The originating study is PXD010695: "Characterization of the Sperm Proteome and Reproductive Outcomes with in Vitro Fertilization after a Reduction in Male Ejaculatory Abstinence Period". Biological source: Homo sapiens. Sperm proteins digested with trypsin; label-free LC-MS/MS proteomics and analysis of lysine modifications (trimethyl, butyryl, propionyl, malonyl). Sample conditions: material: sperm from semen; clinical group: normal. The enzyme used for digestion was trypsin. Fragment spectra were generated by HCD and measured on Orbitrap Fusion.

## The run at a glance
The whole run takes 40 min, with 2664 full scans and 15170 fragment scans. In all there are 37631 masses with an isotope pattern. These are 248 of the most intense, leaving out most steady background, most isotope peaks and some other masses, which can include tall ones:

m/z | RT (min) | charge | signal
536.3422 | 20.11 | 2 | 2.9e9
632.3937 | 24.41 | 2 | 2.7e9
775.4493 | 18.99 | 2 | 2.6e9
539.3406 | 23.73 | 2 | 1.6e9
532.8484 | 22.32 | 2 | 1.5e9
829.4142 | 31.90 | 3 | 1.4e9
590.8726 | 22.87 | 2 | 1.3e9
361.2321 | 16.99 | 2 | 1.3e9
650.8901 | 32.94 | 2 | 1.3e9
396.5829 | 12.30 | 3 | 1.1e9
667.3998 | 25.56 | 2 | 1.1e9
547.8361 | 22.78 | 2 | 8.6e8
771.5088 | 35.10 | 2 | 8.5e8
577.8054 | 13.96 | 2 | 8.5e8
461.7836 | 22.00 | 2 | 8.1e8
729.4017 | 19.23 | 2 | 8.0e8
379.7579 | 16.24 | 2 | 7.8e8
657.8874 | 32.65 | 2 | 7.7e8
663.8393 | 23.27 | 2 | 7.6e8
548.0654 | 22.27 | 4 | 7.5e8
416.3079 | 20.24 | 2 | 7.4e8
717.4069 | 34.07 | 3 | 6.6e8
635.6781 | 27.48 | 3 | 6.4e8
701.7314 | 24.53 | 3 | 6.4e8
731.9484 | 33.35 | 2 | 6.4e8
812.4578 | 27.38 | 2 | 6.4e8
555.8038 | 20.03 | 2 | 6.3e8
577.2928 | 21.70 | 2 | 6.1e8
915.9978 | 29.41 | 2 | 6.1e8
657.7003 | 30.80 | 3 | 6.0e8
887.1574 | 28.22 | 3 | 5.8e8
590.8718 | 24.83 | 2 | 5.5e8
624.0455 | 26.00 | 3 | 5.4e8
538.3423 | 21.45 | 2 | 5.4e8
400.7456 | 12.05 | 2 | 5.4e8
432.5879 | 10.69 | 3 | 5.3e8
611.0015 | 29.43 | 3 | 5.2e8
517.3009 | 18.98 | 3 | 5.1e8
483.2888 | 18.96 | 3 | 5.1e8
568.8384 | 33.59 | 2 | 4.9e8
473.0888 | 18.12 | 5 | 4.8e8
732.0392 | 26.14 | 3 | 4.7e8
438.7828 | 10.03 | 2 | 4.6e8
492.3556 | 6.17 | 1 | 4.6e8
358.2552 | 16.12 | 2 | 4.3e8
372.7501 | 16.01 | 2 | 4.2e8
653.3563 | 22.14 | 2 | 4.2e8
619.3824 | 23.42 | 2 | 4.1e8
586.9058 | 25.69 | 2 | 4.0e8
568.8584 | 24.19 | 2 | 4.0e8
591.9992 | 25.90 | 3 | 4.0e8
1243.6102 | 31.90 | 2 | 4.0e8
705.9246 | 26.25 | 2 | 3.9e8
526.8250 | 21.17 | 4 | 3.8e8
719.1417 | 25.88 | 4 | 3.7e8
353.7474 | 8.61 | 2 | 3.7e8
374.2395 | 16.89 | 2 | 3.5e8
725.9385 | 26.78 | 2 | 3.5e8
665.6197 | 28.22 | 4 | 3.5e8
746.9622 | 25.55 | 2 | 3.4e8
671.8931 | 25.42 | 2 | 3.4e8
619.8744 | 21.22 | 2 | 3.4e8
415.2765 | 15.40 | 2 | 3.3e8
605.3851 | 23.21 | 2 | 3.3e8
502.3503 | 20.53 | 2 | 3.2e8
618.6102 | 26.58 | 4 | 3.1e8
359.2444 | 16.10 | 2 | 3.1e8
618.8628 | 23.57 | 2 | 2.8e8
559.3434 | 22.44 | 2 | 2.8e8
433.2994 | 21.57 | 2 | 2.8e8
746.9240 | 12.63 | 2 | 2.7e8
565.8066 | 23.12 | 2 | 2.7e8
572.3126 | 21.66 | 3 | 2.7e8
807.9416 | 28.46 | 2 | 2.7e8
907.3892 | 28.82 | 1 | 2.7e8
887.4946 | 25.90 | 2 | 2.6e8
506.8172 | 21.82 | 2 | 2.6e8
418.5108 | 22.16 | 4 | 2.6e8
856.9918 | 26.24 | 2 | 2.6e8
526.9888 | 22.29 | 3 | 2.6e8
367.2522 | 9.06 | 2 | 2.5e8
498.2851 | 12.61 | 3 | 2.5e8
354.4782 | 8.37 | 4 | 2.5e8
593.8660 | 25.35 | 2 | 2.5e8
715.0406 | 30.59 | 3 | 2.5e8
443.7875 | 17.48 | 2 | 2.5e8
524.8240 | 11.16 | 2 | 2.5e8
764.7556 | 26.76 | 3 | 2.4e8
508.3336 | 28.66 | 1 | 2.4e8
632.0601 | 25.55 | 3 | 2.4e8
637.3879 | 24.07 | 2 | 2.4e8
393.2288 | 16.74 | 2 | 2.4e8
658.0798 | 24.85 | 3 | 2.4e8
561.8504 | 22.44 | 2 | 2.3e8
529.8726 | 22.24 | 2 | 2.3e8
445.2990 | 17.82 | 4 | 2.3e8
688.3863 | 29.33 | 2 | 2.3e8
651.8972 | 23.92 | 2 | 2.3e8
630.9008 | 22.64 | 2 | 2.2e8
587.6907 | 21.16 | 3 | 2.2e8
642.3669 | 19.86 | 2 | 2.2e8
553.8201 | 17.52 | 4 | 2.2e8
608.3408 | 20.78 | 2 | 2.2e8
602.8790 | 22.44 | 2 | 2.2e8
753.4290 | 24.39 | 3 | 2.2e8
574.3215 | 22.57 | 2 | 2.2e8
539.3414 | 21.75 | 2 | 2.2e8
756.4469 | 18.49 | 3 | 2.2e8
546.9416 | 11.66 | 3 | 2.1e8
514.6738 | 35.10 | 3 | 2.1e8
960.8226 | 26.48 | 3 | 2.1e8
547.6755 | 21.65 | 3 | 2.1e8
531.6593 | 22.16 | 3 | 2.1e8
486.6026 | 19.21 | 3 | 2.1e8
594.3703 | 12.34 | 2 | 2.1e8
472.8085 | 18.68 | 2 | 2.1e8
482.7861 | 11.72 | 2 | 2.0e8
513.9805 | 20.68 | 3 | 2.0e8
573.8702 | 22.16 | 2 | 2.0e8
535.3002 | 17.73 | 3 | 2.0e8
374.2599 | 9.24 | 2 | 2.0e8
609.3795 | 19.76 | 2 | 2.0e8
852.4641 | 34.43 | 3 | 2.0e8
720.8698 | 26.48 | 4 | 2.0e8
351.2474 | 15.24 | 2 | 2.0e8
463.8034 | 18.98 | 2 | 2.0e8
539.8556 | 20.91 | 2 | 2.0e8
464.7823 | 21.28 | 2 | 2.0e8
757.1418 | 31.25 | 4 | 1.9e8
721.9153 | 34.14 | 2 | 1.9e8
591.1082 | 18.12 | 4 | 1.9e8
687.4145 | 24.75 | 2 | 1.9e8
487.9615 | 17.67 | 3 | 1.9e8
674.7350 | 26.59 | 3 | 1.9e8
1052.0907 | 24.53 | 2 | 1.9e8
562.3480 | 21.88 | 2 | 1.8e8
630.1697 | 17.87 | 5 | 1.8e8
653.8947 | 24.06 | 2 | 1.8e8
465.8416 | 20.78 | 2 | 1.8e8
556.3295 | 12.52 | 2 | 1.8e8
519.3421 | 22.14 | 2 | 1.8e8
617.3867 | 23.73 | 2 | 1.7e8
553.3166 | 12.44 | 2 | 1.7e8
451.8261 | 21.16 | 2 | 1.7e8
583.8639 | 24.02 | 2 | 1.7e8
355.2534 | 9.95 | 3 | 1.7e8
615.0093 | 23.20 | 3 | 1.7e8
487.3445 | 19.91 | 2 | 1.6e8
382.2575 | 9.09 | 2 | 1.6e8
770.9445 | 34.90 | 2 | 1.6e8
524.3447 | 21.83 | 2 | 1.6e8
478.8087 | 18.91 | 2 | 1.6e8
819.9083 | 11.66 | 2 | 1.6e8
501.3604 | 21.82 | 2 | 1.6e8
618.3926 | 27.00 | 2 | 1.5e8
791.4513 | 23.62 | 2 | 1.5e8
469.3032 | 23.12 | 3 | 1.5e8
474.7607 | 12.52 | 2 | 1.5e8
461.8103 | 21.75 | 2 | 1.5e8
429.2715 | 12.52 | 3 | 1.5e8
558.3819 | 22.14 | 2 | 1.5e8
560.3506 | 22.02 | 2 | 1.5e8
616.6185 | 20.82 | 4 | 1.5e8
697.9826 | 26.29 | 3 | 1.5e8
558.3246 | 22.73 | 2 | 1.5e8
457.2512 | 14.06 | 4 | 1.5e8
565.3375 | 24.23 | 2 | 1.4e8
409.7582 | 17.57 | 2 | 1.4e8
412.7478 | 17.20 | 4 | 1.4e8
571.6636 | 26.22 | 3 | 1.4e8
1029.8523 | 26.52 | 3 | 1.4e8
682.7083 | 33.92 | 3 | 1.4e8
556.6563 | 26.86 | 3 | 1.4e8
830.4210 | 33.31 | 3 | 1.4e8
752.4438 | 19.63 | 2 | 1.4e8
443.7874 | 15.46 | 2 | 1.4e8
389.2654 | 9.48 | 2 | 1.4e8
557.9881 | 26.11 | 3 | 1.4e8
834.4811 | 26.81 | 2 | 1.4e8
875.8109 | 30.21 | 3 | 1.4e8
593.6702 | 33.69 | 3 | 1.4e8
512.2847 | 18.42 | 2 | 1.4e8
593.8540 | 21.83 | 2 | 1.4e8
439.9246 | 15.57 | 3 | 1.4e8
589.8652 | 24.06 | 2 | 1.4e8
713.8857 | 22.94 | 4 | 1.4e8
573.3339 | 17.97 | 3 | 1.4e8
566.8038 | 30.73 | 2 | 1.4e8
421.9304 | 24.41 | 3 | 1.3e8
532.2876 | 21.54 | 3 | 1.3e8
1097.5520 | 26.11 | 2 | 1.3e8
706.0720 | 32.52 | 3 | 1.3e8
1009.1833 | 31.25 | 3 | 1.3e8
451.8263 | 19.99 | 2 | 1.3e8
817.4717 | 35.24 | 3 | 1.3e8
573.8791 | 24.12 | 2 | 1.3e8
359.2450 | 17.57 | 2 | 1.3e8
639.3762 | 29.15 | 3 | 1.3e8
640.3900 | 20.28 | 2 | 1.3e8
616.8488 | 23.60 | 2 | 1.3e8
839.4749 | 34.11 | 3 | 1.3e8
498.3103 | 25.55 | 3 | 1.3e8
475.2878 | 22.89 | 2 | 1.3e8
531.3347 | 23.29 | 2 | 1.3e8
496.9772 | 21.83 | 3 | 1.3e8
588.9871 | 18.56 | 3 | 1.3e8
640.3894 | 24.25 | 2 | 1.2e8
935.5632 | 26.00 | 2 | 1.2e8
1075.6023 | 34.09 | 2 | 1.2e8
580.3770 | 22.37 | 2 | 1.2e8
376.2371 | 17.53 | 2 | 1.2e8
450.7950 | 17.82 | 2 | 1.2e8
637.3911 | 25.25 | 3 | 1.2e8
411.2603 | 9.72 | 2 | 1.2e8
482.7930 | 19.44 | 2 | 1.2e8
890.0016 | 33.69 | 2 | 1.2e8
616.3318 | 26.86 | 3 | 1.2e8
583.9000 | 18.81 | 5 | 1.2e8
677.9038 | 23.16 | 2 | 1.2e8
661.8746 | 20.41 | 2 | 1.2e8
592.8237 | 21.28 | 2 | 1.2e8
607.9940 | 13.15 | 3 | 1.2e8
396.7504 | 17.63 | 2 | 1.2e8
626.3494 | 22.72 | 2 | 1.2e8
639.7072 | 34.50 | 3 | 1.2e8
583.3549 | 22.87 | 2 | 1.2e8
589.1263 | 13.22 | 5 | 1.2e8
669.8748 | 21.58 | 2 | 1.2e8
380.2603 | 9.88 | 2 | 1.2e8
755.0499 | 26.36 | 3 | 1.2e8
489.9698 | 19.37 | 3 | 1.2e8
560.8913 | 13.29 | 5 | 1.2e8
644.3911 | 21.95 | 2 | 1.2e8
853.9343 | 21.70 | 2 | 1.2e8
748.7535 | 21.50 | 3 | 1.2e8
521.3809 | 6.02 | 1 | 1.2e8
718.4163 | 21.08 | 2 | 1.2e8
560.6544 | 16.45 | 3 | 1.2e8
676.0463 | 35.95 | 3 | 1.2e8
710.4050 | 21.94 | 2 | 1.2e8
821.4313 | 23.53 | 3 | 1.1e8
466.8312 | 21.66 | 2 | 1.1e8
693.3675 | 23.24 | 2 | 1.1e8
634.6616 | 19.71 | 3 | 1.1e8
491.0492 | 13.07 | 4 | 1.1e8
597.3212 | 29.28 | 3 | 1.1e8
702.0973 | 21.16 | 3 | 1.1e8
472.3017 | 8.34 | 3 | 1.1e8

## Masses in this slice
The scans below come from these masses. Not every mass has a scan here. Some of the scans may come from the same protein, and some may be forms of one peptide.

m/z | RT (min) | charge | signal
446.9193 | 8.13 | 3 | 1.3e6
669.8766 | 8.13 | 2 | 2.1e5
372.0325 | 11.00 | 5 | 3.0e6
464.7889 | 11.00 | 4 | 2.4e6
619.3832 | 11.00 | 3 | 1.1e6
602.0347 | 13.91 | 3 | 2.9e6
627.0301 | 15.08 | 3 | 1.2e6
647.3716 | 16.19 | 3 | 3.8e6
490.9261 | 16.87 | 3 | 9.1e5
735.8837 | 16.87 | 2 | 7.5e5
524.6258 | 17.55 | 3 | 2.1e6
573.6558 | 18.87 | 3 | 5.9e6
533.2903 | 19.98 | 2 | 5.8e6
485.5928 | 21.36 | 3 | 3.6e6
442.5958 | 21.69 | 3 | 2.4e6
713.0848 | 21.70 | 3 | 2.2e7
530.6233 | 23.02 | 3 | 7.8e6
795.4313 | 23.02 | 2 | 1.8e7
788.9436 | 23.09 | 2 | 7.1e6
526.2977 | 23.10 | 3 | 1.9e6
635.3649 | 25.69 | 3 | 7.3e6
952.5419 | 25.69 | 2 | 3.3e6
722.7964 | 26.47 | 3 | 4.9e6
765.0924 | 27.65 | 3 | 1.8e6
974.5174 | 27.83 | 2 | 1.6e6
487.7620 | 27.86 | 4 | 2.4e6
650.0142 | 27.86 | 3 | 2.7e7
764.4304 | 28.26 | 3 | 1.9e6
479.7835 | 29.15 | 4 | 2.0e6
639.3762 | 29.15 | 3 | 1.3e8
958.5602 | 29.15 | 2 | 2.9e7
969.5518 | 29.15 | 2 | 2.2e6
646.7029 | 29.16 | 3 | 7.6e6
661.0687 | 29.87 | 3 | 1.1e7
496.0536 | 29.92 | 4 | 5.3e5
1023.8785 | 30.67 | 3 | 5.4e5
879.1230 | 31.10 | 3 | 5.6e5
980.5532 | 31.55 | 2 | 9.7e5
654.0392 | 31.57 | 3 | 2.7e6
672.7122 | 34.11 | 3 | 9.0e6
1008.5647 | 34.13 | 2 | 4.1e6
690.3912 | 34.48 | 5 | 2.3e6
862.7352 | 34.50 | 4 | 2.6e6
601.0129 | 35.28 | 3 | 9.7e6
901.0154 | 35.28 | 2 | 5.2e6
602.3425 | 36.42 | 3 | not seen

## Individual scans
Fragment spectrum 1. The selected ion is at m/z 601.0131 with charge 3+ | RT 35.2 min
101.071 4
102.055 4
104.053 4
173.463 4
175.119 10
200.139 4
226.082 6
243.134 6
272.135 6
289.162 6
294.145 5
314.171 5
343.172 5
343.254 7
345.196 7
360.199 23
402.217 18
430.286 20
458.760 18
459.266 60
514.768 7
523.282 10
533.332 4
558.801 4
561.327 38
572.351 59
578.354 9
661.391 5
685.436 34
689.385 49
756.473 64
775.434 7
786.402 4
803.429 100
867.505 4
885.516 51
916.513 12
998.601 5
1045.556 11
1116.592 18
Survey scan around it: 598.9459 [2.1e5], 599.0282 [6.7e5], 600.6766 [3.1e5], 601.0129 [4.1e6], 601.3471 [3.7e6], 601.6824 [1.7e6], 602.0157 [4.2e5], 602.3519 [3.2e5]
Interpreted peaks:
175.119: y1
289.162: y2
360.199: y3
459.266: y4
572.351: y5
685.436: y6
756.473: y7
885.516: y8
998.601: y9
343.254: b1
430.286: b2
561.327: b3
689.385: b4
803.429: b5
916.513: b6
1045.556: b7
1116.592: b8
272.135: y2-NH3
343.172: y3-NH3
867.505: y8-H2O
786.402: b5-NH3
533.332: a3
661.391: a4
775.434: a5
243.134: int(LE)
314.171: int(LEA)
101.071: imm. Q
102.055: imm. E
104.053: imm. M
Peptide matches:
1. [TMT6plex]-ISMQNLEALLVANR [almost certain, 99%]

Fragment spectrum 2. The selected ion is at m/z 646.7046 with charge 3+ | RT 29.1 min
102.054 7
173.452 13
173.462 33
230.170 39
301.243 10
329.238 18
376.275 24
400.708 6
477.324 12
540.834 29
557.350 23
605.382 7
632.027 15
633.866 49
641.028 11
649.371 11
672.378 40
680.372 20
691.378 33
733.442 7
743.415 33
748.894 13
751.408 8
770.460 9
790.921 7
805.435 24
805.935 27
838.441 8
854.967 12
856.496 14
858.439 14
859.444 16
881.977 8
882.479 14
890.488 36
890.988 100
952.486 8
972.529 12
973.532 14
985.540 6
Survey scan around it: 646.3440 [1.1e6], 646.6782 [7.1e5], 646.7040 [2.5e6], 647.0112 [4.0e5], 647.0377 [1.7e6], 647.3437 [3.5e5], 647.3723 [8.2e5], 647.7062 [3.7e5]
Interpreted peaks: none made
Peptide matches: unknown

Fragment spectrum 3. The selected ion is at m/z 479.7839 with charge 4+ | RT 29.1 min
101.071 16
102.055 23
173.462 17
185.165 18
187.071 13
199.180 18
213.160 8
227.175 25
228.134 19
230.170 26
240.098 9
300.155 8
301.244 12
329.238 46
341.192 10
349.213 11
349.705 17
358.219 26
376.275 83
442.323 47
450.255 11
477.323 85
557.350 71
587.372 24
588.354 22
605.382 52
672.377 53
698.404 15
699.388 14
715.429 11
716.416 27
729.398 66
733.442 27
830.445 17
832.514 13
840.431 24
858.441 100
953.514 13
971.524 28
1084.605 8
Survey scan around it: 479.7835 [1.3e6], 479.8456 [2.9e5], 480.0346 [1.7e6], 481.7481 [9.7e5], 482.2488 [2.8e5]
Interpreted peaks:
376.275: y1
477.323: y2
605.382: y3
733.442: y4
832.514: y5
329.238: b1
442.323: b2
557.350: b3
672.377: b4
729.398: b5
858.441: b6
971.524: b7
1084.605: b8
587.372: y3-H2O
588.354: y3-NH3
715.429: y4-H2O
716.416: y4-NH3
358.219: y4-H2O++
840.431: b6-H2O
953.514: b7-H2O
301.244: a1
830.445: a6
185.165: int(LV-CO)
187.071: int(GE)
199.180: int(LL-CO)
213.160: int(LV)
227.175: int(LL)
228.134: int(VQ)
300.155: int(GEL)
101.071: imm. Q
102.055: imm. E
230.170: intact tag
Peptide matches:
1. [TMT6plex]-VLDDGELLVQQTK[TMT6plex] [almost certain, 99%]

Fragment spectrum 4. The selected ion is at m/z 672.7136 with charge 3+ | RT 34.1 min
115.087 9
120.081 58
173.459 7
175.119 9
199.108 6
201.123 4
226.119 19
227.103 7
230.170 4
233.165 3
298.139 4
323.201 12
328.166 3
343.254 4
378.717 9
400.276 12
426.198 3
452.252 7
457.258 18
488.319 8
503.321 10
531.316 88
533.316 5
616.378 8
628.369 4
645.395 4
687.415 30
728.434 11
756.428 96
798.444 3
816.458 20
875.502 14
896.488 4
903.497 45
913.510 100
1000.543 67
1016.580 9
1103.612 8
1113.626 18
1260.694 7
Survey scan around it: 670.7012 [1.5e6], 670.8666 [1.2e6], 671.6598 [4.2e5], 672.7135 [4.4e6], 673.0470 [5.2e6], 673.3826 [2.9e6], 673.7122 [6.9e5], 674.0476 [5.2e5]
Interpreted peaks:
175.119: y1
488.319: y4
616.378: y5
687.415: y6
816.458: y7
913.510: y8
457.258: y8++
1000.543: y9
1113.626: y10
1260.694: y11
343.254: b1
400.276: b2
531.316: b3
628.369: b4
756.428: b5
903.497: b6
1016.580: b7
1103.612: b8
798.444: y7-H2O
896.488: y8-NH3
503.321: a3
728.434: a5
875.502: a6
199.108: int(PE-CO)
201.123: int(LS)
226.119: int(PQ)
227.103: int(PE)
298.139: int(PEA)
426.198: int(PEAQ)
120.081: imm. F
230.170: intact tag
Peptide matches:
1. [TMT6plex]-LGMPQFLSPEAQSLLR [almost certain, 99%]

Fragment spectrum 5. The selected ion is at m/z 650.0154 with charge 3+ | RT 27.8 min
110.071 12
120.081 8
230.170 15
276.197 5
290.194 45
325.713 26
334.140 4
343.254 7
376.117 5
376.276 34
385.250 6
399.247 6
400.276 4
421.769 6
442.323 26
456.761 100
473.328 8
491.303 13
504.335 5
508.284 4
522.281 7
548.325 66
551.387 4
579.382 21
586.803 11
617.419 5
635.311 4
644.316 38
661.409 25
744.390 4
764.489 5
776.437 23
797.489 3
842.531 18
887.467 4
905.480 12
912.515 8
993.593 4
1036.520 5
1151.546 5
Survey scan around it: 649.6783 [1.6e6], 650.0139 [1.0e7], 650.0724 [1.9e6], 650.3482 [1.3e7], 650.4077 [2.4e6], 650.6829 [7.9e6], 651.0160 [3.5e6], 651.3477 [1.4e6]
Interpreted peaks:
376.276: y1
491.303: y2
548.325: y3
661.409: y4
776.437: y5
905.480: y6
1036.520: y7
1151.546: y8
343.254: b1
442.323: b2
579.382: b3
290.194: b3++
325.713: b4++
797.489: b5
399.247: b5++
912.515: b6
456.761: b6++
522.281: b7++
586.803: b8++
644.316: b9++
887.467: y6-H2O
635.311: b9-H2O++
551.387: a3
334.140: int(AFD)
376.117: int(DME)
110.071: imm. H
120.081: imm. F
230.170: intact tag
Peptide matches:
1. [TMT6plex]-IVHAFDMEDLGDK[TMT6plex] [almost certain, 99%]

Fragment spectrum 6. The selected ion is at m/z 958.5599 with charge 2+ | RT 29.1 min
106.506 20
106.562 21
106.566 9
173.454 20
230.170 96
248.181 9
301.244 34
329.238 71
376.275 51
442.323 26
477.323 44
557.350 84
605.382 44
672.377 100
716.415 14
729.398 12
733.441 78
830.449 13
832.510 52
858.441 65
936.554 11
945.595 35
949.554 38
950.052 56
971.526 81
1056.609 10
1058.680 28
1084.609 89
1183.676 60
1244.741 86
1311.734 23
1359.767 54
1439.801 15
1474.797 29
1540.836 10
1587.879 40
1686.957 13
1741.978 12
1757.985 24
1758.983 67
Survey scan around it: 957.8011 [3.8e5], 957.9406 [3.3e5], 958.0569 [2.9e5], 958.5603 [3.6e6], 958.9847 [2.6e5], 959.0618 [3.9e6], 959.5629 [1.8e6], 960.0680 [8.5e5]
Same neutral mass as scan 3, at another charge and at about the same time. The peaks in common include scan 3's b6, b7, b8, y1, y2, y3, y4 and y5.
Interpreted peaks:
376.275: y1
477.323: y2
605.382: y3
733.441: y4
832.510: y5
945.595: y6
1058.680: y7
1244.741: y9
1359.767: y10
1474.797: y11
1587.879: y12
329.238: b1
442.323: b2
557.350: b3
672.377: b4
729.398: b5
858.441: b6
971.526: b7
1084.609: b8
1183.676: b9
1311.734: b10
1439.801: b11
1540.836: b12
716.415: y4-NH3
301.244: a1
830.449: a6
1056.609: a8
949.554: p-H2O++
950.052: p-NH3++
230.170: intact tag
Peptide matches:
1. [TMT6plex]-VLDDGELLVQQTK[TMT6plex] [almost certain, 99%]

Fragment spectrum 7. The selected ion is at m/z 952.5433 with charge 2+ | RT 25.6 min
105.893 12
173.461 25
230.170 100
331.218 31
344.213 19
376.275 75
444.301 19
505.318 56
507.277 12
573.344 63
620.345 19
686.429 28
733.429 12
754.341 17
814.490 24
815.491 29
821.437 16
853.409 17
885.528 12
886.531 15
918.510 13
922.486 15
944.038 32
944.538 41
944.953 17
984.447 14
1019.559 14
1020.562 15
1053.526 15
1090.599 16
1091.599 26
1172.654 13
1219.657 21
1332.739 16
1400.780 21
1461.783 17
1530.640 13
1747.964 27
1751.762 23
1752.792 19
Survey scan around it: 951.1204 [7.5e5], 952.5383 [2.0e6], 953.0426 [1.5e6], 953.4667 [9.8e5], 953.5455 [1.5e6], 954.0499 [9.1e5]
Interpreted peaks:
376.275: y1
505.318: y2
620.345: y3
733.429: y4
918.510: y6
1019.559: y7
1090.599: y8
331.218: b1
444.301: b2
573.344: b3
686.429: b4
814.490: b5
885.528: b6
230.170: intact tag
1020.562: y7 iso1
Peptide matches:
1. [TMT6plex]-TIEIQATNALDEK[TMT6plex] [almost certain, 99%]

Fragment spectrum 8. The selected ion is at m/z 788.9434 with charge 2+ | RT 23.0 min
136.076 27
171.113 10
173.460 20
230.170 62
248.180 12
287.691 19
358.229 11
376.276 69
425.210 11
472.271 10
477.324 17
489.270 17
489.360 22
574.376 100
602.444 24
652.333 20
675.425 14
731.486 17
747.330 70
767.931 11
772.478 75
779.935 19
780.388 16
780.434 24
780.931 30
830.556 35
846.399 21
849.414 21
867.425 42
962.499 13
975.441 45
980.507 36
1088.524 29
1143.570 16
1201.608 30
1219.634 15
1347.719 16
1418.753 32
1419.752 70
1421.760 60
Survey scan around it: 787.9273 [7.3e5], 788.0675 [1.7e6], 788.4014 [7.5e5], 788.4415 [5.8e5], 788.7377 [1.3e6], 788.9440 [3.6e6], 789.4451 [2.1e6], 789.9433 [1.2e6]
Interpreted peaks:
376.276: y1
489.360: y2
602.444: y3
731.486: y4
830.556: y5
358.229: b2
472.271: b3
747.330: b5
846.399: b6
975.441: b7
1088.524: b8
1201.608: b9
779.935: p-H2O++
780.434: p-NH3++
230.170: intact tag
780.931: p-NH3++ iso1
Peptide matches:
1. [TMT6plex]-GANC[Carbamidomethyl]DVELLK[TMT6plex] [almost certain, 99%]

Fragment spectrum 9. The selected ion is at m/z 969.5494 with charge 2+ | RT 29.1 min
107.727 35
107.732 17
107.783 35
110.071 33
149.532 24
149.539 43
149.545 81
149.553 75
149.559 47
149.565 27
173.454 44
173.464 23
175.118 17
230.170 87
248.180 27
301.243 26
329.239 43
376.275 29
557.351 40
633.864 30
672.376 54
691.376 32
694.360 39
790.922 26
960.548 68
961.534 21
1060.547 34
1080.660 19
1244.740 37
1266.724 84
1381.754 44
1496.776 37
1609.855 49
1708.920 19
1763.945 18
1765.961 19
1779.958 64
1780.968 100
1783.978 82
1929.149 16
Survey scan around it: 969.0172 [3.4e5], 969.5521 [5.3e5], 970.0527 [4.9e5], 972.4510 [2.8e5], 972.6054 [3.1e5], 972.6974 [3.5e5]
Interpreted peaks:
376.275: y1
1266.724: y9
633.864: y9++
1381.754: y10
691.376: y10++
1496.776: y11
1609.855: y12
329.239: b1
557.351: b3
672.376: b4
301.243: a1
960.548: p-H2O++
230.170: intact tag
Peptide matches:
1. [TMT6plex]-VLDDGELLVQQTK[TMT6plex] with a sodium ion in place of a proton (+21.982 Da); the site is not settled [less likely, 35%]
2. anything else [more likely than not, 65%]

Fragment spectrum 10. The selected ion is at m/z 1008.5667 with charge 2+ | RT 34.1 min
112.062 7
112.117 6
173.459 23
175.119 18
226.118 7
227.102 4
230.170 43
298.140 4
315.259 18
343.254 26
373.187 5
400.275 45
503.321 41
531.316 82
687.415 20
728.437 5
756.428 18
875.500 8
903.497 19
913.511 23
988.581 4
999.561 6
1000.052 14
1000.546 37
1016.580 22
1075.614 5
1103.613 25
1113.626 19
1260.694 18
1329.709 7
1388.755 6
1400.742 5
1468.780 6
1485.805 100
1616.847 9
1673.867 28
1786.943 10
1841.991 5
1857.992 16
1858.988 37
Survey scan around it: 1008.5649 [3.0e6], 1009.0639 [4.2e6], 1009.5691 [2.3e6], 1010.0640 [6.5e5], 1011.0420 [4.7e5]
The same neutral mass as scan 4, at another charge and at about the same time. The peaks in common include scan 4's b7, b8, y1, y6, y8, y9, y10 and y11.
Interpreted peaks:
175.119: y1
687.415: y6
913.511: y8
1000.546: y9
1113.626: y10
1260.694: y11
1388.755: y12
1485.805: y13
1616.847: y14
1673.867: y15
343.254: b1
400.275: b2
531.316: b3
756.428: b5
903.497: b6
1016.580: b7
1103.613: b8
1329.709: b10
1400.742: b11
1841.991: b15
1468.780: y13-NH3
315.259: a1
503.321: a3
728.437: a5
875.500: a6
988.581: a7
1075.614: a8
999.561: p-H2O++
1000.052: p-NH3++
226.118: int(PQ)
227.102: int(PE)
298.140: int(PEA)
373.187: int(PQF)
230.170: intact tag
Peptide matches:
1. [TMT6plex]-LGMPQFLSPEAQSLLR [almost certain, 99%]

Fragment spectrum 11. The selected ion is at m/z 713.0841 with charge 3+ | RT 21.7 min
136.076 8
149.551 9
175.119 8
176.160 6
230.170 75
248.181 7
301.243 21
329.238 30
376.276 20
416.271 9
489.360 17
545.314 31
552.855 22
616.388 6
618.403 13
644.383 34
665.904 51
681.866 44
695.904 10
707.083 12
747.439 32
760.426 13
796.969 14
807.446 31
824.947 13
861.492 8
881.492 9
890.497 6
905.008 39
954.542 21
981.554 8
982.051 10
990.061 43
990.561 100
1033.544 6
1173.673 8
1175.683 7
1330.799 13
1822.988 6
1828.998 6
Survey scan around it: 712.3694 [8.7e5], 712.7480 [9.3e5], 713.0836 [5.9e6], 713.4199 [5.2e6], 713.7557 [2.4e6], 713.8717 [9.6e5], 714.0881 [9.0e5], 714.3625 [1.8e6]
Interpreted peaks:
376.276: y1
489.360: y2
618.403: y3
747.439: y4
552.855: y5++
1330.799: y7
665.904: y7++
796.969: y9++
861.492: y10++
905.008: y11++
329.238: b1
416.271: b2
545.314: b3
644.383: b4
807.446: b5
1033.544: b7
695.904: b8++
760.426: b9++
824.947: b10++
881.492: b11++
301.243: a1
616.388: a4
707.083: p-H2O+++
136.076: imm. Y
230.170: intact tag
Peptide matches:
1. [TMT6plex]-VSEVYPEK[TMT6plex]EELK[TMT6plex] [almost certain, 99%]

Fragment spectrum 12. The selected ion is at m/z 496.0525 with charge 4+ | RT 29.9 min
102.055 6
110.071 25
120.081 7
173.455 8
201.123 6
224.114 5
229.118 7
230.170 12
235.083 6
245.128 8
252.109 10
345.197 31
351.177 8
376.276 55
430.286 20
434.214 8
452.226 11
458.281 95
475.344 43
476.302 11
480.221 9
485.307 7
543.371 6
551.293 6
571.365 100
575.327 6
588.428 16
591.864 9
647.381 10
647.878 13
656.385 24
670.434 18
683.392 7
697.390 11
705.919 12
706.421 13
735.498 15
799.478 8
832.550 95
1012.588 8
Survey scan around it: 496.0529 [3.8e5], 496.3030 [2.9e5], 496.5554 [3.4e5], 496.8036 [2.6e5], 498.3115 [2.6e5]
Interpreted peaks:
376.276: y1
475.344: y2
588.428: y3
735.498: y4
832.550: y5
485.307: y6++
591.864: y8++
656.385: y9++
705.919: y10++
345.197: b1
458.281: b2
571.365: b3
670.434: b4
799.478: b5
1012.588: b7
575.327: b8++
697.390: b10++
647.381: y9-H2O++
430.286: a2
543.371: a3
201.123: int(VE-CO)
224.114: int(NH-CO)
229.118: int(VE)
245.128: int(PF)
252.109: int(NH)
351.177: int(VNH)
480.221: int(EVNH)
102.055: imm. E
110.071: imm. H
120.081: imm. F
230.170: intact tag
647.878: y9-H2O++ iso1
706.421: y10++ iso1
Peptide matches:
1. [TMT6plex]-DILVEVNHPFIVK[TMT6plex] [almost certain, 99%]

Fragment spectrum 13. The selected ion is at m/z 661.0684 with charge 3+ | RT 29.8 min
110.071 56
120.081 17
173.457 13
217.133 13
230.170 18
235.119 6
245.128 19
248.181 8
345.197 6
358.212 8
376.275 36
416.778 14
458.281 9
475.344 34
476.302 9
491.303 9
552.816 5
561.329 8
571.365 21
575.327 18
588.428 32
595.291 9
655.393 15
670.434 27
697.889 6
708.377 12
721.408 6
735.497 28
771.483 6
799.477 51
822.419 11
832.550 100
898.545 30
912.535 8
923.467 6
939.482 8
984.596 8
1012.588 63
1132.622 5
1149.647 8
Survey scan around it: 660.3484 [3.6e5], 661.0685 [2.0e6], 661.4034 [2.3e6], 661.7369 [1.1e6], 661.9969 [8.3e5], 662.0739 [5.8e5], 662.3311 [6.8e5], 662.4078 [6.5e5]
Same neutral mass as scan 12, at another charge and at about the same time. Shared peaks include scan 12's b5, b7, b8++, y1, y2, y3, y4 and y5.
Interpreted peaks:
376.275: y1
475.344: y2
588.428: y3
735.497: y4
832.550: y5
416.778: y5++
345.197: b1
458.281: b2
571.365: b3
670.434: b4
799.477: b5
898.545: b6
1012.588: b7
1149.647: b8
575.327: b8++
1132.622: b8-NH3
771.483: a5
984.596: a7
655.393: p-NH3+++
217.133: int(PF-CO)
235.119: int(HP)
245.128: int(PF)
358.212: int(PFI)
110.071: imm. H
120.081: imm. F
230.170: intact tag
Peptide matches:
1. [TMT6plex]-DILVEVNHPFIVK[TMT6plex] [almost certain, 99%]

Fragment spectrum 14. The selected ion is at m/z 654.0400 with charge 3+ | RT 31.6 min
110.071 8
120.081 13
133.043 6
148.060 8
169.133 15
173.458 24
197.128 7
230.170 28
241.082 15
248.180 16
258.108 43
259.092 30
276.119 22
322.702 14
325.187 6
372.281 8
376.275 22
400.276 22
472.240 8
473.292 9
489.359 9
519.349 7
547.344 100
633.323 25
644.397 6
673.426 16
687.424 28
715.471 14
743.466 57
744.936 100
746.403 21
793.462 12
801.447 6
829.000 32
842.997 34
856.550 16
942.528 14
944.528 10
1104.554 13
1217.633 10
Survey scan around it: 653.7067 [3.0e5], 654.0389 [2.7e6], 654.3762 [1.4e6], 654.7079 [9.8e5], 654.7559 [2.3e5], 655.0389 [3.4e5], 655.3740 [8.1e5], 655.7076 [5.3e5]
Interpreted peaks:
148.060: y1
276.119: y2
472.240: y4
944.528: y6
1104.554: y7
1217.633: y8
400.276: b2
547.344: b3
644.397: b4
743.466: b5
856.550: b6
687.424: b8++
744.936: b9++
793.462: b10++
842.997: b11++
258.108: y2-H2O
259.092: y2-NH3
372.281: a2
519.349: a3
715.471: a5
169.133: int(PV-CO)
197.128: int(PV)
325.187: int(PVQ)
473.292: int(K[TMT6plex]D)
633.323: int(C[Carbamidomethyl]K[TMT6plex]D)
746.403: int(LC[Carbamidomethyl]K[TMT6plex]D)
942.528: int(PVLC[Carbamidomethyl]K[TMT6plex]D)
120.081: imm. F
133.043: imm. C(cam)
230.170: intact tag
Peptide matches:
1. [TMT6plex]-GIFPVLC[Carbamidomethyl]K[TMT6plex]DPVQE [almost certain, 99%]

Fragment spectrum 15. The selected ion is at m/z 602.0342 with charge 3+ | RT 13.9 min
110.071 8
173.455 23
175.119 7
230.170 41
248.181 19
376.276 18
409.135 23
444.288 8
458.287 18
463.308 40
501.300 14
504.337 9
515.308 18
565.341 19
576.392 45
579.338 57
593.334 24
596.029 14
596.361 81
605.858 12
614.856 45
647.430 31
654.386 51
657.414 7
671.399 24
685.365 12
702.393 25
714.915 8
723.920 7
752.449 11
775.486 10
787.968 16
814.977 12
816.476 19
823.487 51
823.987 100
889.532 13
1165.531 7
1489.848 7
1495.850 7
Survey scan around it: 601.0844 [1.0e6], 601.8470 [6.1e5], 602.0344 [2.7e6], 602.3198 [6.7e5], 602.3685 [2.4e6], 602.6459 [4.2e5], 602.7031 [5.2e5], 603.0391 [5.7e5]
Interpreted peaks:
376.276: y1
463.308: y2
576.392: y3
647.430: y4
775.486: y5
889.532: y6
752.449: y9++
458.287: b4++
515.308: b5++
579.338: b6++
614.856: b7++
671.399: b8++
714.915: b9++
596.029: p-H2O+++
596.361: p-NH3+++
230.170: intact tag
Peptide matches:
1. [TMT6plex]-AK[TMT6plex]QENQALSK[TMT6plex] [almost certain, 99%]

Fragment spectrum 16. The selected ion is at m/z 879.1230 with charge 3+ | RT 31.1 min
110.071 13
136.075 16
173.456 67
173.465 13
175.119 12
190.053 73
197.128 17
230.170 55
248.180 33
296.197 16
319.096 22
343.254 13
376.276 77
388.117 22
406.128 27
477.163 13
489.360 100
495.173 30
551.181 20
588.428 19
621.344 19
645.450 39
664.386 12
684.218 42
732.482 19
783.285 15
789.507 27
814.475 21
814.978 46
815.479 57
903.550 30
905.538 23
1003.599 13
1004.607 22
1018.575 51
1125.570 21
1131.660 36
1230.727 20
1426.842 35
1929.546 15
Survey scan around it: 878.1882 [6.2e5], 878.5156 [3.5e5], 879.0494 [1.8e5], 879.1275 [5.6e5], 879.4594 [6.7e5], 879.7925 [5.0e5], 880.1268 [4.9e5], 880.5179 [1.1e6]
Interpreted peaks:
376.276: y1
489.360: y2
588.428: y3
645.450: y4
732.482: y5
789.507: y6
903.550: y7
1018.575: y8
1131.660: y9
1230.727: y10
1426.842: y12
190.053: b1
319.096: b2
406.128: b3
684.218: b5
783.285: b6
388.117: b3-H2O
551.181: b4-H2O
197.128: int(PV)
296.197: int(PVV)
495.173: int(ESYD)
136.075: imm. Y
230.170: intact tag
Peptide matches:
1. [Acetyl]-M[Oxidation]ESYDVIANQPVVIDNGSGVIK[TMT6plex] [almost certain, 99%]

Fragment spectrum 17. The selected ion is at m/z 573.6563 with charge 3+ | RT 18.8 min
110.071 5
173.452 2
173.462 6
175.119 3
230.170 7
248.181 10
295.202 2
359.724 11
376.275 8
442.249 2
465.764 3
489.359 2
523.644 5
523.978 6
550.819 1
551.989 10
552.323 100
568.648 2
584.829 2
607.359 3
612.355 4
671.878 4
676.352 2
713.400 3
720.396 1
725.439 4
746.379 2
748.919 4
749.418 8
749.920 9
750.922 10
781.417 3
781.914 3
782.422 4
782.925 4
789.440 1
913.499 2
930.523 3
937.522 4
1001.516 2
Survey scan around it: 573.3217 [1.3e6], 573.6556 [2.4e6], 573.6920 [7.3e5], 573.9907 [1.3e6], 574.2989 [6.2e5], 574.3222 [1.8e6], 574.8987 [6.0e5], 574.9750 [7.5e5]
Interpreted peaks:
175.119: y1
295.202: y3++
359.724: y4++
930.523: y6
465.764: y6++
550.819: y8++
607.359: y9++
671.878: y10++
676.352: b4
789.440: b5
1001.516: b7
913.499: y6-NH3
442.249: b2-CH4SO
612.355: b4-CH4SO
725.439: b5-CH4SO
937.522: b7-CH4SO
552.323: p-CH4SO+++
230.170: intact tag
Peptide matches:
1. [TMT6plex]-M[Oxidation]EIGLPDEK[TMT6plex]GR [highly likely, 90%]

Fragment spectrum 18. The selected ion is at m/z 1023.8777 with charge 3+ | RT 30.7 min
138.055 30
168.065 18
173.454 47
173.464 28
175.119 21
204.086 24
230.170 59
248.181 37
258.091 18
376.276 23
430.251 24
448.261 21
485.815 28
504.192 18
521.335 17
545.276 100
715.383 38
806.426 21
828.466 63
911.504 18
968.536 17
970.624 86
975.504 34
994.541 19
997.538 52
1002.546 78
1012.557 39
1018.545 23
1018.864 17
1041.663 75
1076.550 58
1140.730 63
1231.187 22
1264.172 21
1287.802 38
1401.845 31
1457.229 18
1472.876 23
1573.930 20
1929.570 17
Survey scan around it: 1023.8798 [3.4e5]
Interpreted peaks:
175.119: y1
970.624: y6
485.815: y6++
1041.663: y7
521.335: y7++
1140.730: y8
1287.802: y9
1401.845: y10
1472.876: y11
1573.930: y12
997.538: y15++
430.251: b2
545.276: b3
715.383: b5
828.466: b6
975.504: b7
1076.550: b8
911.504: b7-CH4SO
1012.557: b8-CH4SO
1002.546: p-CH4SO+++
258.091: int(PC[Carbamidomethyl])
230.170: intact tag
Peptide matches:
1. [TMT6plex]-AEN[Deamidated]GLLM[Oxidation]TPC[Carbamidomethyl]YTANFVAPEVLK[TMT6plex]R [almost certain, 99%]

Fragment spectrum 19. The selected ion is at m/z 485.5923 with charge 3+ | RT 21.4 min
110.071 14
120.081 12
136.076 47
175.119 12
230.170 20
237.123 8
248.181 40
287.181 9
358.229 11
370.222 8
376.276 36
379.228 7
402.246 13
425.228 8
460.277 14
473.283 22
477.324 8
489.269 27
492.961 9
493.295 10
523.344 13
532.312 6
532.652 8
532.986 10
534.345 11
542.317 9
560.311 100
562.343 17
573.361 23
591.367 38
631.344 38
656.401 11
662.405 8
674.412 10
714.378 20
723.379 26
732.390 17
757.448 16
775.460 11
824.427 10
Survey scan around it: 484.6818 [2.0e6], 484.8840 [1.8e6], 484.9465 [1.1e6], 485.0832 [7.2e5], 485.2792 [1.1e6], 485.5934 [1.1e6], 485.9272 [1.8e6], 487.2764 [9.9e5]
Interpreted peaks:
175.119: y1
402.246: y3
473.283: y4
723.379: y6
824.427: y7
358.229: b2
489.269: b3
560.311: b4
631.344: b5
732.390: b6
714.378: b6-H2O
532.312: a4
136.076: imm. Y
230.170: intact tag
Peptide matches:
1. [TMT6plex]-GAMAATYSALNR [almost certain, 99%]

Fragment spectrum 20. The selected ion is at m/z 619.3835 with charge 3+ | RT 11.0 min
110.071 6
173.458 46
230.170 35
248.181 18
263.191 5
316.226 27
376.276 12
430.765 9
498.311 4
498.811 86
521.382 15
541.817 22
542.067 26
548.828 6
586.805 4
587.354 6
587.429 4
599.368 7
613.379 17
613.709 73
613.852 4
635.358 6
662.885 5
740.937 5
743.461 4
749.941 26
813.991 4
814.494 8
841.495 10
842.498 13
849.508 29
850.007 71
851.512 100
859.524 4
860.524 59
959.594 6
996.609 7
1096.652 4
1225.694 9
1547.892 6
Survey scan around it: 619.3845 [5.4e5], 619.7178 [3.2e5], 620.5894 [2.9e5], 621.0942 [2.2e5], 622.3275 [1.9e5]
Interpreted peaks:
376.276: y1
316.226: y3++
996.609: y6
498.811: y6++
635.358: y9++
587.429: b1
860.524: b4
430.765: b4++
959.594: b5
1096.652: b6
548.828: b6++
1225.694: b7
662.885: b8++
740.937: b9++
743.461: y4-NH3
613.379: p-H2O+++
613.709: p-NH3+++
110.071: imm. H
230.170: intact tag
Peptide matches:
1. [TMT6plex]-K[TMT6plex]ASDVHEVRK[TMT6plex] [almost certain, 99%]

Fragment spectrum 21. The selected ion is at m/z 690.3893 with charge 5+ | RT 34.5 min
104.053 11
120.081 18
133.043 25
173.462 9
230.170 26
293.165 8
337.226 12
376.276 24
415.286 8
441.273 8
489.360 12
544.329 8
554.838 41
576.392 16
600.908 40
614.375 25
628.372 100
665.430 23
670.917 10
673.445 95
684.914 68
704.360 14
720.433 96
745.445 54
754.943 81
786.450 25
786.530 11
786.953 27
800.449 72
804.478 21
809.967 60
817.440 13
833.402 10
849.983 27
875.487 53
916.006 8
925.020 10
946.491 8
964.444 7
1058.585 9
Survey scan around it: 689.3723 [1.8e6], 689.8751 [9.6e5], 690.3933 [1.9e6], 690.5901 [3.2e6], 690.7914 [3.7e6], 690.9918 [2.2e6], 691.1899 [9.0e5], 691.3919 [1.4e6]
Interpreted peaks:
376.276: y1
489.360: y2
576.392: y3
673.445: y4
337.226: y4++
786.530: y5
600.908: y7++
665.430: y8++
745.445: y9++
809.967: y10++
875.487: y11++
925.020: y12++
441.273: b6++
554.838: b8++
628.372: b9++
684.914: b10++
720.433: b11++
800.449: b12++
849.983: b13++
415.286: int(GK[TMT6plex])
544.329: int(EGK[TMT6plex])
704.360: int(C[Carbamidomethyl]EGK[TMT6plex])
104.053: imm. M
120.081: imm. F
133.043: imm. C(cam)
230.170: intact tag
Peptide matches:
1. [TMT6plex]-LVRPADINFLAC[Carbamidomethyl]VMEC[Carbamidomethyl]EGK[TMT6plex]LPSLK[TMT6plex] [almost certain, 99%]

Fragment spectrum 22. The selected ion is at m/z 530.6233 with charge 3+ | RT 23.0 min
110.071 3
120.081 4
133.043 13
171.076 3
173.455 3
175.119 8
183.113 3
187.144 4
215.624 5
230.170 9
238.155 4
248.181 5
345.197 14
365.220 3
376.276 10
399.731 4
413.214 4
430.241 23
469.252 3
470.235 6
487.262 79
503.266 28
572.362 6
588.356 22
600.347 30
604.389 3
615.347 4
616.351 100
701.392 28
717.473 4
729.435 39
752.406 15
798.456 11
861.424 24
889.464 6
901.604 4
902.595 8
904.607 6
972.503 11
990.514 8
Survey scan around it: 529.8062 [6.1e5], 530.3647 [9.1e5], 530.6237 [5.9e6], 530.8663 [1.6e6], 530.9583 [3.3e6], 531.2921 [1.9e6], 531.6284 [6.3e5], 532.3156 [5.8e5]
Interpreted peaks:
175.119: y1
430.241: y4
215.624: y4++
487.262: y5
600.347: y6
701.392: y7
861.424: y8
345.197: b1
503.266: b3
616.351: b4
729.435: b5
889.464: b6
990.514: b7
413.214: y4-NH3
469.252: y5-H2O
470.235: y5-NH3
972.503: b7-H2O
588.356: a4
133.043: imm. C(cam)
230.170: intact tag
Peptide matches:
1. [TMT6plex]-N[Deamidated]TGIIC[Carbamidomethyl]TIGPASR [almost certain, 99%]

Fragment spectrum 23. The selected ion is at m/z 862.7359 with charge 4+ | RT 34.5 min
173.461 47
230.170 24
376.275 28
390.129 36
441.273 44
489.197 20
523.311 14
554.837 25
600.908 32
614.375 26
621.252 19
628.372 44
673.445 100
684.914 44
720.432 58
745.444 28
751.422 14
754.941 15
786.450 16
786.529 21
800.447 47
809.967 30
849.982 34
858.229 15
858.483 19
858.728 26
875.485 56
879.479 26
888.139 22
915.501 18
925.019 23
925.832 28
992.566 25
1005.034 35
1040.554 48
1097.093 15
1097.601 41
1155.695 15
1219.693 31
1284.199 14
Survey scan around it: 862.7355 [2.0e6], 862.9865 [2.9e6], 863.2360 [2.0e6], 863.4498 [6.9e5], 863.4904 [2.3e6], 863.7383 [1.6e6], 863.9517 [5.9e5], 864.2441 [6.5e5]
The same neutral mass as scan 21, in a different charge state and at about the same time. Shared peaks include that scan's y1, y4, y5, y7++, y9++, y10++, y11++ and y12++.
Interpreted peaks:
376.275: y1
673.445: y4
786.529: y5
600.908: y7++
745.444: y9++
809.967: y10++
875.485: y11++
925.019: y12++
1005.034: y13++
1040.554: y14++
1097.093: y15++
1284.199: y18++
441.273: b6++
554.837: b8++
628.372: b9++
684.914: b10++
720.432: b11++
800.447: b12++
849.982: b13++
915.501: b14++
888.139: b19+++
925.832: b20+++
858.229: p-H2O++++
858.483: p-NH3++++
230.170: intact tag
858.728: p-NH3++++ iso1
Peptide matches:
1. [TMT6plex]-LVRPADINFLAC[Carbamidomethyl]VMEC[Carbamidomethyl]EGK[TMT6plex]LPSLK[TMT6plex] [almost certain, 99%]

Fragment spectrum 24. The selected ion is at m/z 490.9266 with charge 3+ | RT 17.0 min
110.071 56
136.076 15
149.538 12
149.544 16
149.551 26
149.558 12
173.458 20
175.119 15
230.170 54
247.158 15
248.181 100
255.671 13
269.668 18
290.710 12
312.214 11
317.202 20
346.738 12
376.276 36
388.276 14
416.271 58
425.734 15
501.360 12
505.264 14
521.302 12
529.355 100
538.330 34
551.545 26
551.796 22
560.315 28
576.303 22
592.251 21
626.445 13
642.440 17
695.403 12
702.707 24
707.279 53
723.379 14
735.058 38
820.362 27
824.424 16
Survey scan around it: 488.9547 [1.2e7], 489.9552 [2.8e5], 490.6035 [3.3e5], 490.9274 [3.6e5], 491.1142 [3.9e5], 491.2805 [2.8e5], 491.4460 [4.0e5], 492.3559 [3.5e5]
Compared with scan 19, this peptide measures about 16.00 Da heavier. The peaks in common include that scan's y1, y6 and y7. Shifted by that mass: that scan's b3 to 505.264, b4 to 576.303.
Interpreted peaks:
175.119: y1
560.315: y5
723.379: y6
824.424: y7
505.264: b3
576.303: b4
136.076: imm. Y
230.170: intact tag
Peptide matches:
1. [TMT6plex]-GAM[Oxidation]AATYSALNR [highly likely, 90%]

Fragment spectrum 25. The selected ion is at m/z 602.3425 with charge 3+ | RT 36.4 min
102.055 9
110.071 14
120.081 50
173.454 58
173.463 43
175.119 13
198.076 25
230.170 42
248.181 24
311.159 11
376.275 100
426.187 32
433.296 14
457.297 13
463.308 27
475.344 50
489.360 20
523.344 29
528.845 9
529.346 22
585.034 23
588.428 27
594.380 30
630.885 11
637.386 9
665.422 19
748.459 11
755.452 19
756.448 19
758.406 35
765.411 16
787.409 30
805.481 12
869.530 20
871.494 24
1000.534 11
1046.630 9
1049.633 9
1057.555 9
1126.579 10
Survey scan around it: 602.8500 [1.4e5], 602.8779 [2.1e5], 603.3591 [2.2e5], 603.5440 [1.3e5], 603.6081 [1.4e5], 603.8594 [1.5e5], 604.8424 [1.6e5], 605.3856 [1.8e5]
Interpreted peaks:
376.275: y1
475.344: y2
588.428: y3
748.459: y4
805.481: y5
758.406: b4
871.494: b5
1000.534: b6
1057.555: b7
102.055: imm. E
120.081: imm. F
230.170: intact tag
Peptide matches:
1. [TMT6plex]-FFSFIEGC[Carbamidomethyl]LVK[TMT6plex] [almost certain, 99%]

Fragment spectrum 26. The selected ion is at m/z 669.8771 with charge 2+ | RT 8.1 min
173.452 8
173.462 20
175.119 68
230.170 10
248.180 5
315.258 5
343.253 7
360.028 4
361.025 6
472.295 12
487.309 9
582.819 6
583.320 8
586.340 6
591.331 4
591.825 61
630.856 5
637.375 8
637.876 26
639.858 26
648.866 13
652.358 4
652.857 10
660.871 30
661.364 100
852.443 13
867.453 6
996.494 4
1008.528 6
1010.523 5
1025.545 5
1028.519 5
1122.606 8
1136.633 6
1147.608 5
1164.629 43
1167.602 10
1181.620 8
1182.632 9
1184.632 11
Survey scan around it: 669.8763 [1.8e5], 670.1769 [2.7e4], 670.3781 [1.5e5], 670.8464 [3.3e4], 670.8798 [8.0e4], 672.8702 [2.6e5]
Interpreted peaks:
175.119: y1
487.309: y4
867.453: y7
996.494: y8
343.253: b1
472.295: b2
586.340: b3
852.443: b5
1008.528: b7
1164.629: b8
582.819: b8++
1147.608: b8-NH3
315.258: a1
1136.633: a8
660.871: p-H2O++
661.364: p-NH3++
230.170: intact tag
583.320: b8++ iso1
Peptide matches:
1. [TMT6plex]-IENHEGVRR [almost certain, 99%]

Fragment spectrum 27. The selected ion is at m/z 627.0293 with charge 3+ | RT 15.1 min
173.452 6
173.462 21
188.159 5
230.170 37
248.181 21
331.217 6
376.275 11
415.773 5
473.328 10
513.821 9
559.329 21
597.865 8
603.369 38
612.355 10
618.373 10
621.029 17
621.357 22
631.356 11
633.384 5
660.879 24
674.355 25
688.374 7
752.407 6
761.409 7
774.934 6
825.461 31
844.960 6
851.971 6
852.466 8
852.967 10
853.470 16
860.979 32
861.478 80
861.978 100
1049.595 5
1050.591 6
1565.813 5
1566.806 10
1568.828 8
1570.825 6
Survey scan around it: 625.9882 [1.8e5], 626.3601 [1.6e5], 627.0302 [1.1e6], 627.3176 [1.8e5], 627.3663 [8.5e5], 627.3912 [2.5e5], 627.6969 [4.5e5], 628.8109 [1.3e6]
Interpreted peaks:
376.275: y1
618.373: y3
603.369: y6++
660.879: y7++
774.934: y9++
331.217: b1
559.329: b3
674.355: b4
631.356: b7++
688.374: b8++
752.407: b9++
621.029: p-H2O+++
621.357: p-NH3+++
230.170: intact tag
Peptide matches:
1. [TMT6plex]-TLN[Deamidated]DK[TMT6plex]TENQK[TMT6plex] [almost certain, 98%]

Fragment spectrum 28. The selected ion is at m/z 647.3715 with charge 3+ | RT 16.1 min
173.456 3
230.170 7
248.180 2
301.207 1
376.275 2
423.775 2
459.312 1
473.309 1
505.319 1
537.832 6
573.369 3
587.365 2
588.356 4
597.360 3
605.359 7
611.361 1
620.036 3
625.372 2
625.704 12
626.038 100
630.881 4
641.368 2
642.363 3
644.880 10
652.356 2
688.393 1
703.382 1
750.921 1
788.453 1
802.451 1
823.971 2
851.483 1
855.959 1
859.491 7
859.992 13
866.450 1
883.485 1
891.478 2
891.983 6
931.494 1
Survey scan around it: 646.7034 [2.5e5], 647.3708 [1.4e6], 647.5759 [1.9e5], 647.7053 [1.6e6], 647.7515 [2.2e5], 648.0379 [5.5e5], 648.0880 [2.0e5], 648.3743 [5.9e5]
Interpreted peaks:
376.275: y1
505.319: y2
652.356: y3
866.450: y5
301.207: b1
423.775: b4++
473.309: b5++
537.832: b6++
587.365: b7++
644.880: b8++
588.356: y3-CH4SO
703.382: y4-CH4SO
802.451: y5-CH4SO
931.494: y6-CH4SO
626.038: p-CH4SO+++
641.368: p-H2O+++
230.170: intact tag
Peptide matches:
1. [TMT6plex]-ASTK[TMT6plex]VEVDM[Oxidation]EK[TMT6plex] [highly likely, 90%]

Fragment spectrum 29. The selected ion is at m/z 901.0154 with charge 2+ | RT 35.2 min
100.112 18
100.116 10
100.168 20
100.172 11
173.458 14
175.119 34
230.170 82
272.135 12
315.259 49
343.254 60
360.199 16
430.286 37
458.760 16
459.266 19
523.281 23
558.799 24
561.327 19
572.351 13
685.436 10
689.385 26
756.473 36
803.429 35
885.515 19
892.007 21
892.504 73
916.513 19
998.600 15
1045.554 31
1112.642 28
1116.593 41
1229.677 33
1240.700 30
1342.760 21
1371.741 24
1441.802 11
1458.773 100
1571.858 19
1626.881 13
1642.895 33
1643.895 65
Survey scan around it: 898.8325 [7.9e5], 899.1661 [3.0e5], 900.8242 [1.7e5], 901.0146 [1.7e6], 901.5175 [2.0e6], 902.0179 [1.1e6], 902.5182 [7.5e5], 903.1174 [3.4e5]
The same neutral mass as scan 1, in a different charge state and at about the same time. Recurring here: that scan's y1, y3, y4, y5, y6, y7, y8 and y9.
Interpreted peaks:
175.119: y1
360.199: y3
459.266: y4
572.351: y5
685.436: y6
756.473: y7
885.515: y8
998.600: y9
1112.642: y10
1240.700: y11
1371.741: y12
1458.773: y13
343.254: b1
430.286: b2
561.327: b3
689.385: b4
803.429: b5
916.513: b6
1045.554: b7
1116.593: b8
1229.677: b9
1342.760: b10
272.135: y2-NH3
315.259: a1
892.007: p-H2O++
892.504: p-NH3++
230.170: intact tag
Peptide matches:
1. [TMT6plex]-ISMQNLEALLVANR [almost certain, 99%]

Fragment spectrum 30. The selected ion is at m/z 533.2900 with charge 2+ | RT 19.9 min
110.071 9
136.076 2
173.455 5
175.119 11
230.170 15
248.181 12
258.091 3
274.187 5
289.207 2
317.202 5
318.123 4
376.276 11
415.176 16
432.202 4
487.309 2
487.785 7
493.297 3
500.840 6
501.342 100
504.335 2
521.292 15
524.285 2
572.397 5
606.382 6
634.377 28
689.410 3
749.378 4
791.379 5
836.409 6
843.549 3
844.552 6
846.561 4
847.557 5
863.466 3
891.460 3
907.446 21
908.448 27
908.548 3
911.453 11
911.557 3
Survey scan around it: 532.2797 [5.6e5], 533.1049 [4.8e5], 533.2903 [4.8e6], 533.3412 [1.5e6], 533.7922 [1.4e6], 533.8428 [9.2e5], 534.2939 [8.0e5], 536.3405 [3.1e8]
Interpreted peaks:
175.119: y1
432.202: y3
749.378: y6
317.202: b1
521.292: b3
634.377: b4
891.460: b6
318.123: y2-NH3
415.176: y3-NH3
289.207: a1
493.297: a3
606.382: a4
863.466: a6
524.285: p-H2O++
230.170: intact tag
Peptide matches:
1. [TMT6plex]-SGFLPC[Carbamidomethyl]R [highly likely, 95%]

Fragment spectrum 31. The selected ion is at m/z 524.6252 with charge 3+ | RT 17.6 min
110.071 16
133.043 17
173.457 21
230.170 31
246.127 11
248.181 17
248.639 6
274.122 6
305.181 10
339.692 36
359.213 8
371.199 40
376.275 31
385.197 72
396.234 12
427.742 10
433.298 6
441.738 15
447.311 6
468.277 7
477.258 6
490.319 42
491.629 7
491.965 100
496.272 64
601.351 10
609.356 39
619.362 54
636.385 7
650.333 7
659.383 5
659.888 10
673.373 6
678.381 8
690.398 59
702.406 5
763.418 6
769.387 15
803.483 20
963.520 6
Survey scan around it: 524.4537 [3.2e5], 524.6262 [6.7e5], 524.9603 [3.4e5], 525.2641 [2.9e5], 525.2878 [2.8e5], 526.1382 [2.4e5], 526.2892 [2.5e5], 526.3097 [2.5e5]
Interpreted peaks:
376.275: y1
490.319: y2
619.362: y3
690.398: y4
803.483: y5
963.520: y6
359.213: b1
496.272: b2
248.639: b2++
609.356: b3
305.181: b3++
769.387: b4
385.197: b4++
441.738: b5++
477.258: b6++
601.351: y3-H2O
673.373: y4-NH3
468.277: a2
246.127: int(LC[Carbamidomethyl]-CO)
274.122: int(LC[Carbamidomethyl])
110.071: imm. H
133.043: imm. C(cam)
230.170: intact tag
Peptide matches:
1. [TMT6plex]-EHLC[Carbamidomethyl]LAENK[TMT6plex] [almost certain, 99%]

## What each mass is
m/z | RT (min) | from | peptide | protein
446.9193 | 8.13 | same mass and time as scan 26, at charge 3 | [TMT6plex]-IENHEGVRR | PKM
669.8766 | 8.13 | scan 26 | [TMT6plex]-IENHEGVRR | PKM
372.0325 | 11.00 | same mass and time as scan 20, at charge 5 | [TMT6plex]-K[TMT6plex]ASDVHEVRK[TMT6plex] | PKM
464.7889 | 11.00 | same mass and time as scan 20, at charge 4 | [TMT6plex]-K[TMT6plex]ASDVHEVRK[TMT6plex] | PKM
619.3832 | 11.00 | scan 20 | [TMT6plex]-K[TMT6plex]ASDVHEVRK[TMT6plex] | PKM
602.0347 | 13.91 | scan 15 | [TMT6plex]-AK[TMT6plex]QENQALSK[TMT6plex] | TSGA10
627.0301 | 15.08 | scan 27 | [TMT6plex]-TLN[Deamidated]DK[TMT6plex]TENQK[TMT6plex] | LZTFL1
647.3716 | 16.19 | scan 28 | [TMT6plex]-ASTK[TMT6plex]VEVDM[Oxidation]EK[TMT6plex] | NSF
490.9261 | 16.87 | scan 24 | [TMT6plex]-GAM[Oxidation]AATYSALNR | RPS6KA3
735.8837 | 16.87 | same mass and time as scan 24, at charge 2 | [TMT6plex]-GAM[Oxidation]AATYSALNR | RPS6KA3
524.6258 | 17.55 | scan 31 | [TMT6plex]-EHLC[Carbamidomethyl]LAENK[TMT6plex] | TSGA10
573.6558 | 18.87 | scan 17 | [TMT6plex]-M[Oxidation]EIGLPDEK[TMT6plex]GR | NSF
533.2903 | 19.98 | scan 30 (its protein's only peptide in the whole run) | [TMT6plex]-SGFLPC[Carbamidomethyl]R | ABCG2 (rests on one peptide)
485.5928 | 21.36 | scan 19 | [TMT6plex]-GAMAATYSALNR | RPS6KA3
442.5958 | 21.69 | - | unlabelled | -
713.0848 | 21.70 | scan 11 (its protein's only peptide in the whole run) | [TMT6plex]-VSEVYPEK[TMT6plex]EELK[TMT6plex] | SLC2A5 (rests on one peptide)
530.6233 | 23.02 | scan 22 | [TMT6plex]-N[Deamidated]TGIIC[Carbamidomethyl]TIGPASR | PKM
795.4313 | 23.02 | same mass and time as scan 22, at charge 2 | [TMT6plex]-N[Deamidated]TGIIC[Carbamidomethyl]TIGPASR | PKM
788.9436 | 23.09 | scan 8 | [TMT6plex]-GANC[Carbamidomethyl]DVELLK[TMT6plex] | TSGA10
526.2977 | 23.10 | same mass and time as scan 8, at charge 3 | [TMT6plex]-GANC[Carbamidomethyl]DVELLK[TMT6plex] | TSGA10
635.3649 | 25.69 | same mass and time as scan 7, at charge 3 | [TMT6plex]-TIEIQATNALDEK[TMT6plex] | LZTFL1
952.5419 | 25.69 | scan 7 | [TMT6plex]-TIEIQATNALDEK[TMT6plex] | LZTFL1
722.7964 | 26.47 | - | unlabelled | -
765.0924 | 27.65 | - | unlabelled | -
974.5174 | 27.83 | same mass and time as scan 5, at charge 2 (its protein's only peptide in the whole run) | [TMT6plex]-IVHAFDMEDLGDK[TMT6plex] | CISD1 (rests on one peptide)
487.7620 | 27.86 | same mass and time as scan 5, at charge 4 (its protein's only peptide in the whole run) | [TMT6plex]-IVHAFDMEDLGDK[TMT6plex] | CISD1 (rests on one peptide)
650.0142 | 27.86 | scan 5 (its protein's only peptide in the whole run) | [TMT6plex]-IVHAFDMEDLGDK[TMT6plex] | CISD1 (rests on one peptide)
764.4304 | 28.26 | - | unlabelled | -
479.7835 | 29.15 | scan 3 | [TMT6plex]-VLDDGELLVQQTK[TMT6plex] | NSF
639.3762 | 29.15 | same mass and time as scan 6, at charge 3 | [TMT6plex]-VLDDGELLVQQTK[TMT6plex] | NSF
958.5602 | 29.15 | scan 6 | [TMT6plex]-VLDDGELLVQQTK[TMT6plex] | NSF
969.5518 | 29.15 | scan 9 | [TMT6plex]-VLDDGELLVQQTK[TMT6plex], carrying a sodium ion in place of a proton (+21.982 Da) at an undetermined site (only a guess) | NSF, if the peptide is right
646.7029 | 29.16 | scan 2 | unlabelled | -
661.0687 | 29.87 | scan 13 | [TMT6plex]-DILVEVNHPFIVK[TMT6plex] | RPS6KA3 (or a close relative)
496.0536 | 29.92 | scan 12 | [TMT6plex]-DILVEVNHPFIVK[TMT6plex] | RPS6KA3 (or a close relative)
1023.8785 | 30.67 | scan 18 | [TMT6plex]-AEN[Deamidated]GLLM[Oxidation]TPC[Carbamidomethyl]YTANFVAPEVLK[TMT6plex]R | RPS6KA3 (or a close relative)
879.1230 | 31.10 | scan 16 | [Acetyl]-M[Oxidation]ESYDVIANQPVVIDNGSGVIK[TMT6plex] | ACTR1A
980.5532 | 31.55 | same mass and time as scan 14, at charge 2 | [TMT6plex]-GIFPVLC[Carbamidomethyl]K[TMT6plex]DPVQE | PKM
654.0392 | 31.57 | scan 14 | [TMT6plex]-GIFPVLC[Carbamidomethyl]K[TMT6plex]DPVQE | PKM
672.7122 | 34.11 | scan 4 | [TMT6plex]-LGMPQFLSPEAQSLLR | RPS6KA3
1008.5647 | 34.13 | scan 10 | [TMT6plex]-LGMPQFLSPEAQSLLR | RPS6KA3
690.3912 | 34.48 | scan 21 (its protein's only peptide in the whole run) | [TMT6plex]-LVRPADINFLAC[Carbamidomethyl]VMEC[Carbamidomethyl]EGK[TMT6plex]LPSLK[TMT6plex] | PENK (rests on one peptide)
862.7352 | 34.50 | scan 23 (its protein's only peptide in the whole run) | [TMT6plex]-LVRPADINFLAC[Carbamidomethyl]VMEC[Carbamidomethyl]EGK[TMT6plex]LPSLK[TMT6plex] | PENK (rests on one peptide)
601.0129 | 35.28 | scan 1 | [TMT6plex]-ISMQNLEALLVANR | TSGA10
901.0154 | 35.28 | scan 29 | [TMT6plex]-ISMQNLEALLVANR | TSGA10
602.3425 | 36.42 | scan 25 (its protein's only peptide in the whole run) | [TMT6plex]-FFSFIEGC[Carbamidomethyl]LVK[TMT6plex] | MAP4K4 (rests on one peptide)

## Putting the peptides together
- Scans 1, 8, 15, 29 and 31: 4 peptides of Testis-specific gene 10 protein (TSGA10, Q9BZW7). These scans cover residues 18-27, 364-373, 562-575 and 597-605 of its 698 residues.
- Scans 3, 6, 17 and 28: 3 peptides of Vesicle-fusing ATPase (NSF, P46459). These scans cover residues 393-403, 459-469 and 517-529 of its 744 residues. Scan 9 may belong here too.
- Scans 4, 10, 12, 13, 18, 19 and 24: 4 peptides of Ribosomal protein S6 kinase alpha-3 (RPS6KA3, P51812). These scans cover residues 120-132, 285-300, 570-592 and 701-712 of its 740 residues. 2 of the peptides could also come from a close relative.
- Scans 7 and 27: 2 peptides of Leucine zipper transcription factor-like protein 1 (LZTFL1, Q9NQ48). These scans cover residues 170-182 and 225-234 of its 299 residues.
- Scans 14, 20, 22 and 26: 4 peptides of Pyruvate kinase PKM (PKM, P14618). These scans cover residues 44-56, 247-256, 271-279 and 468-480 of its 531 residues.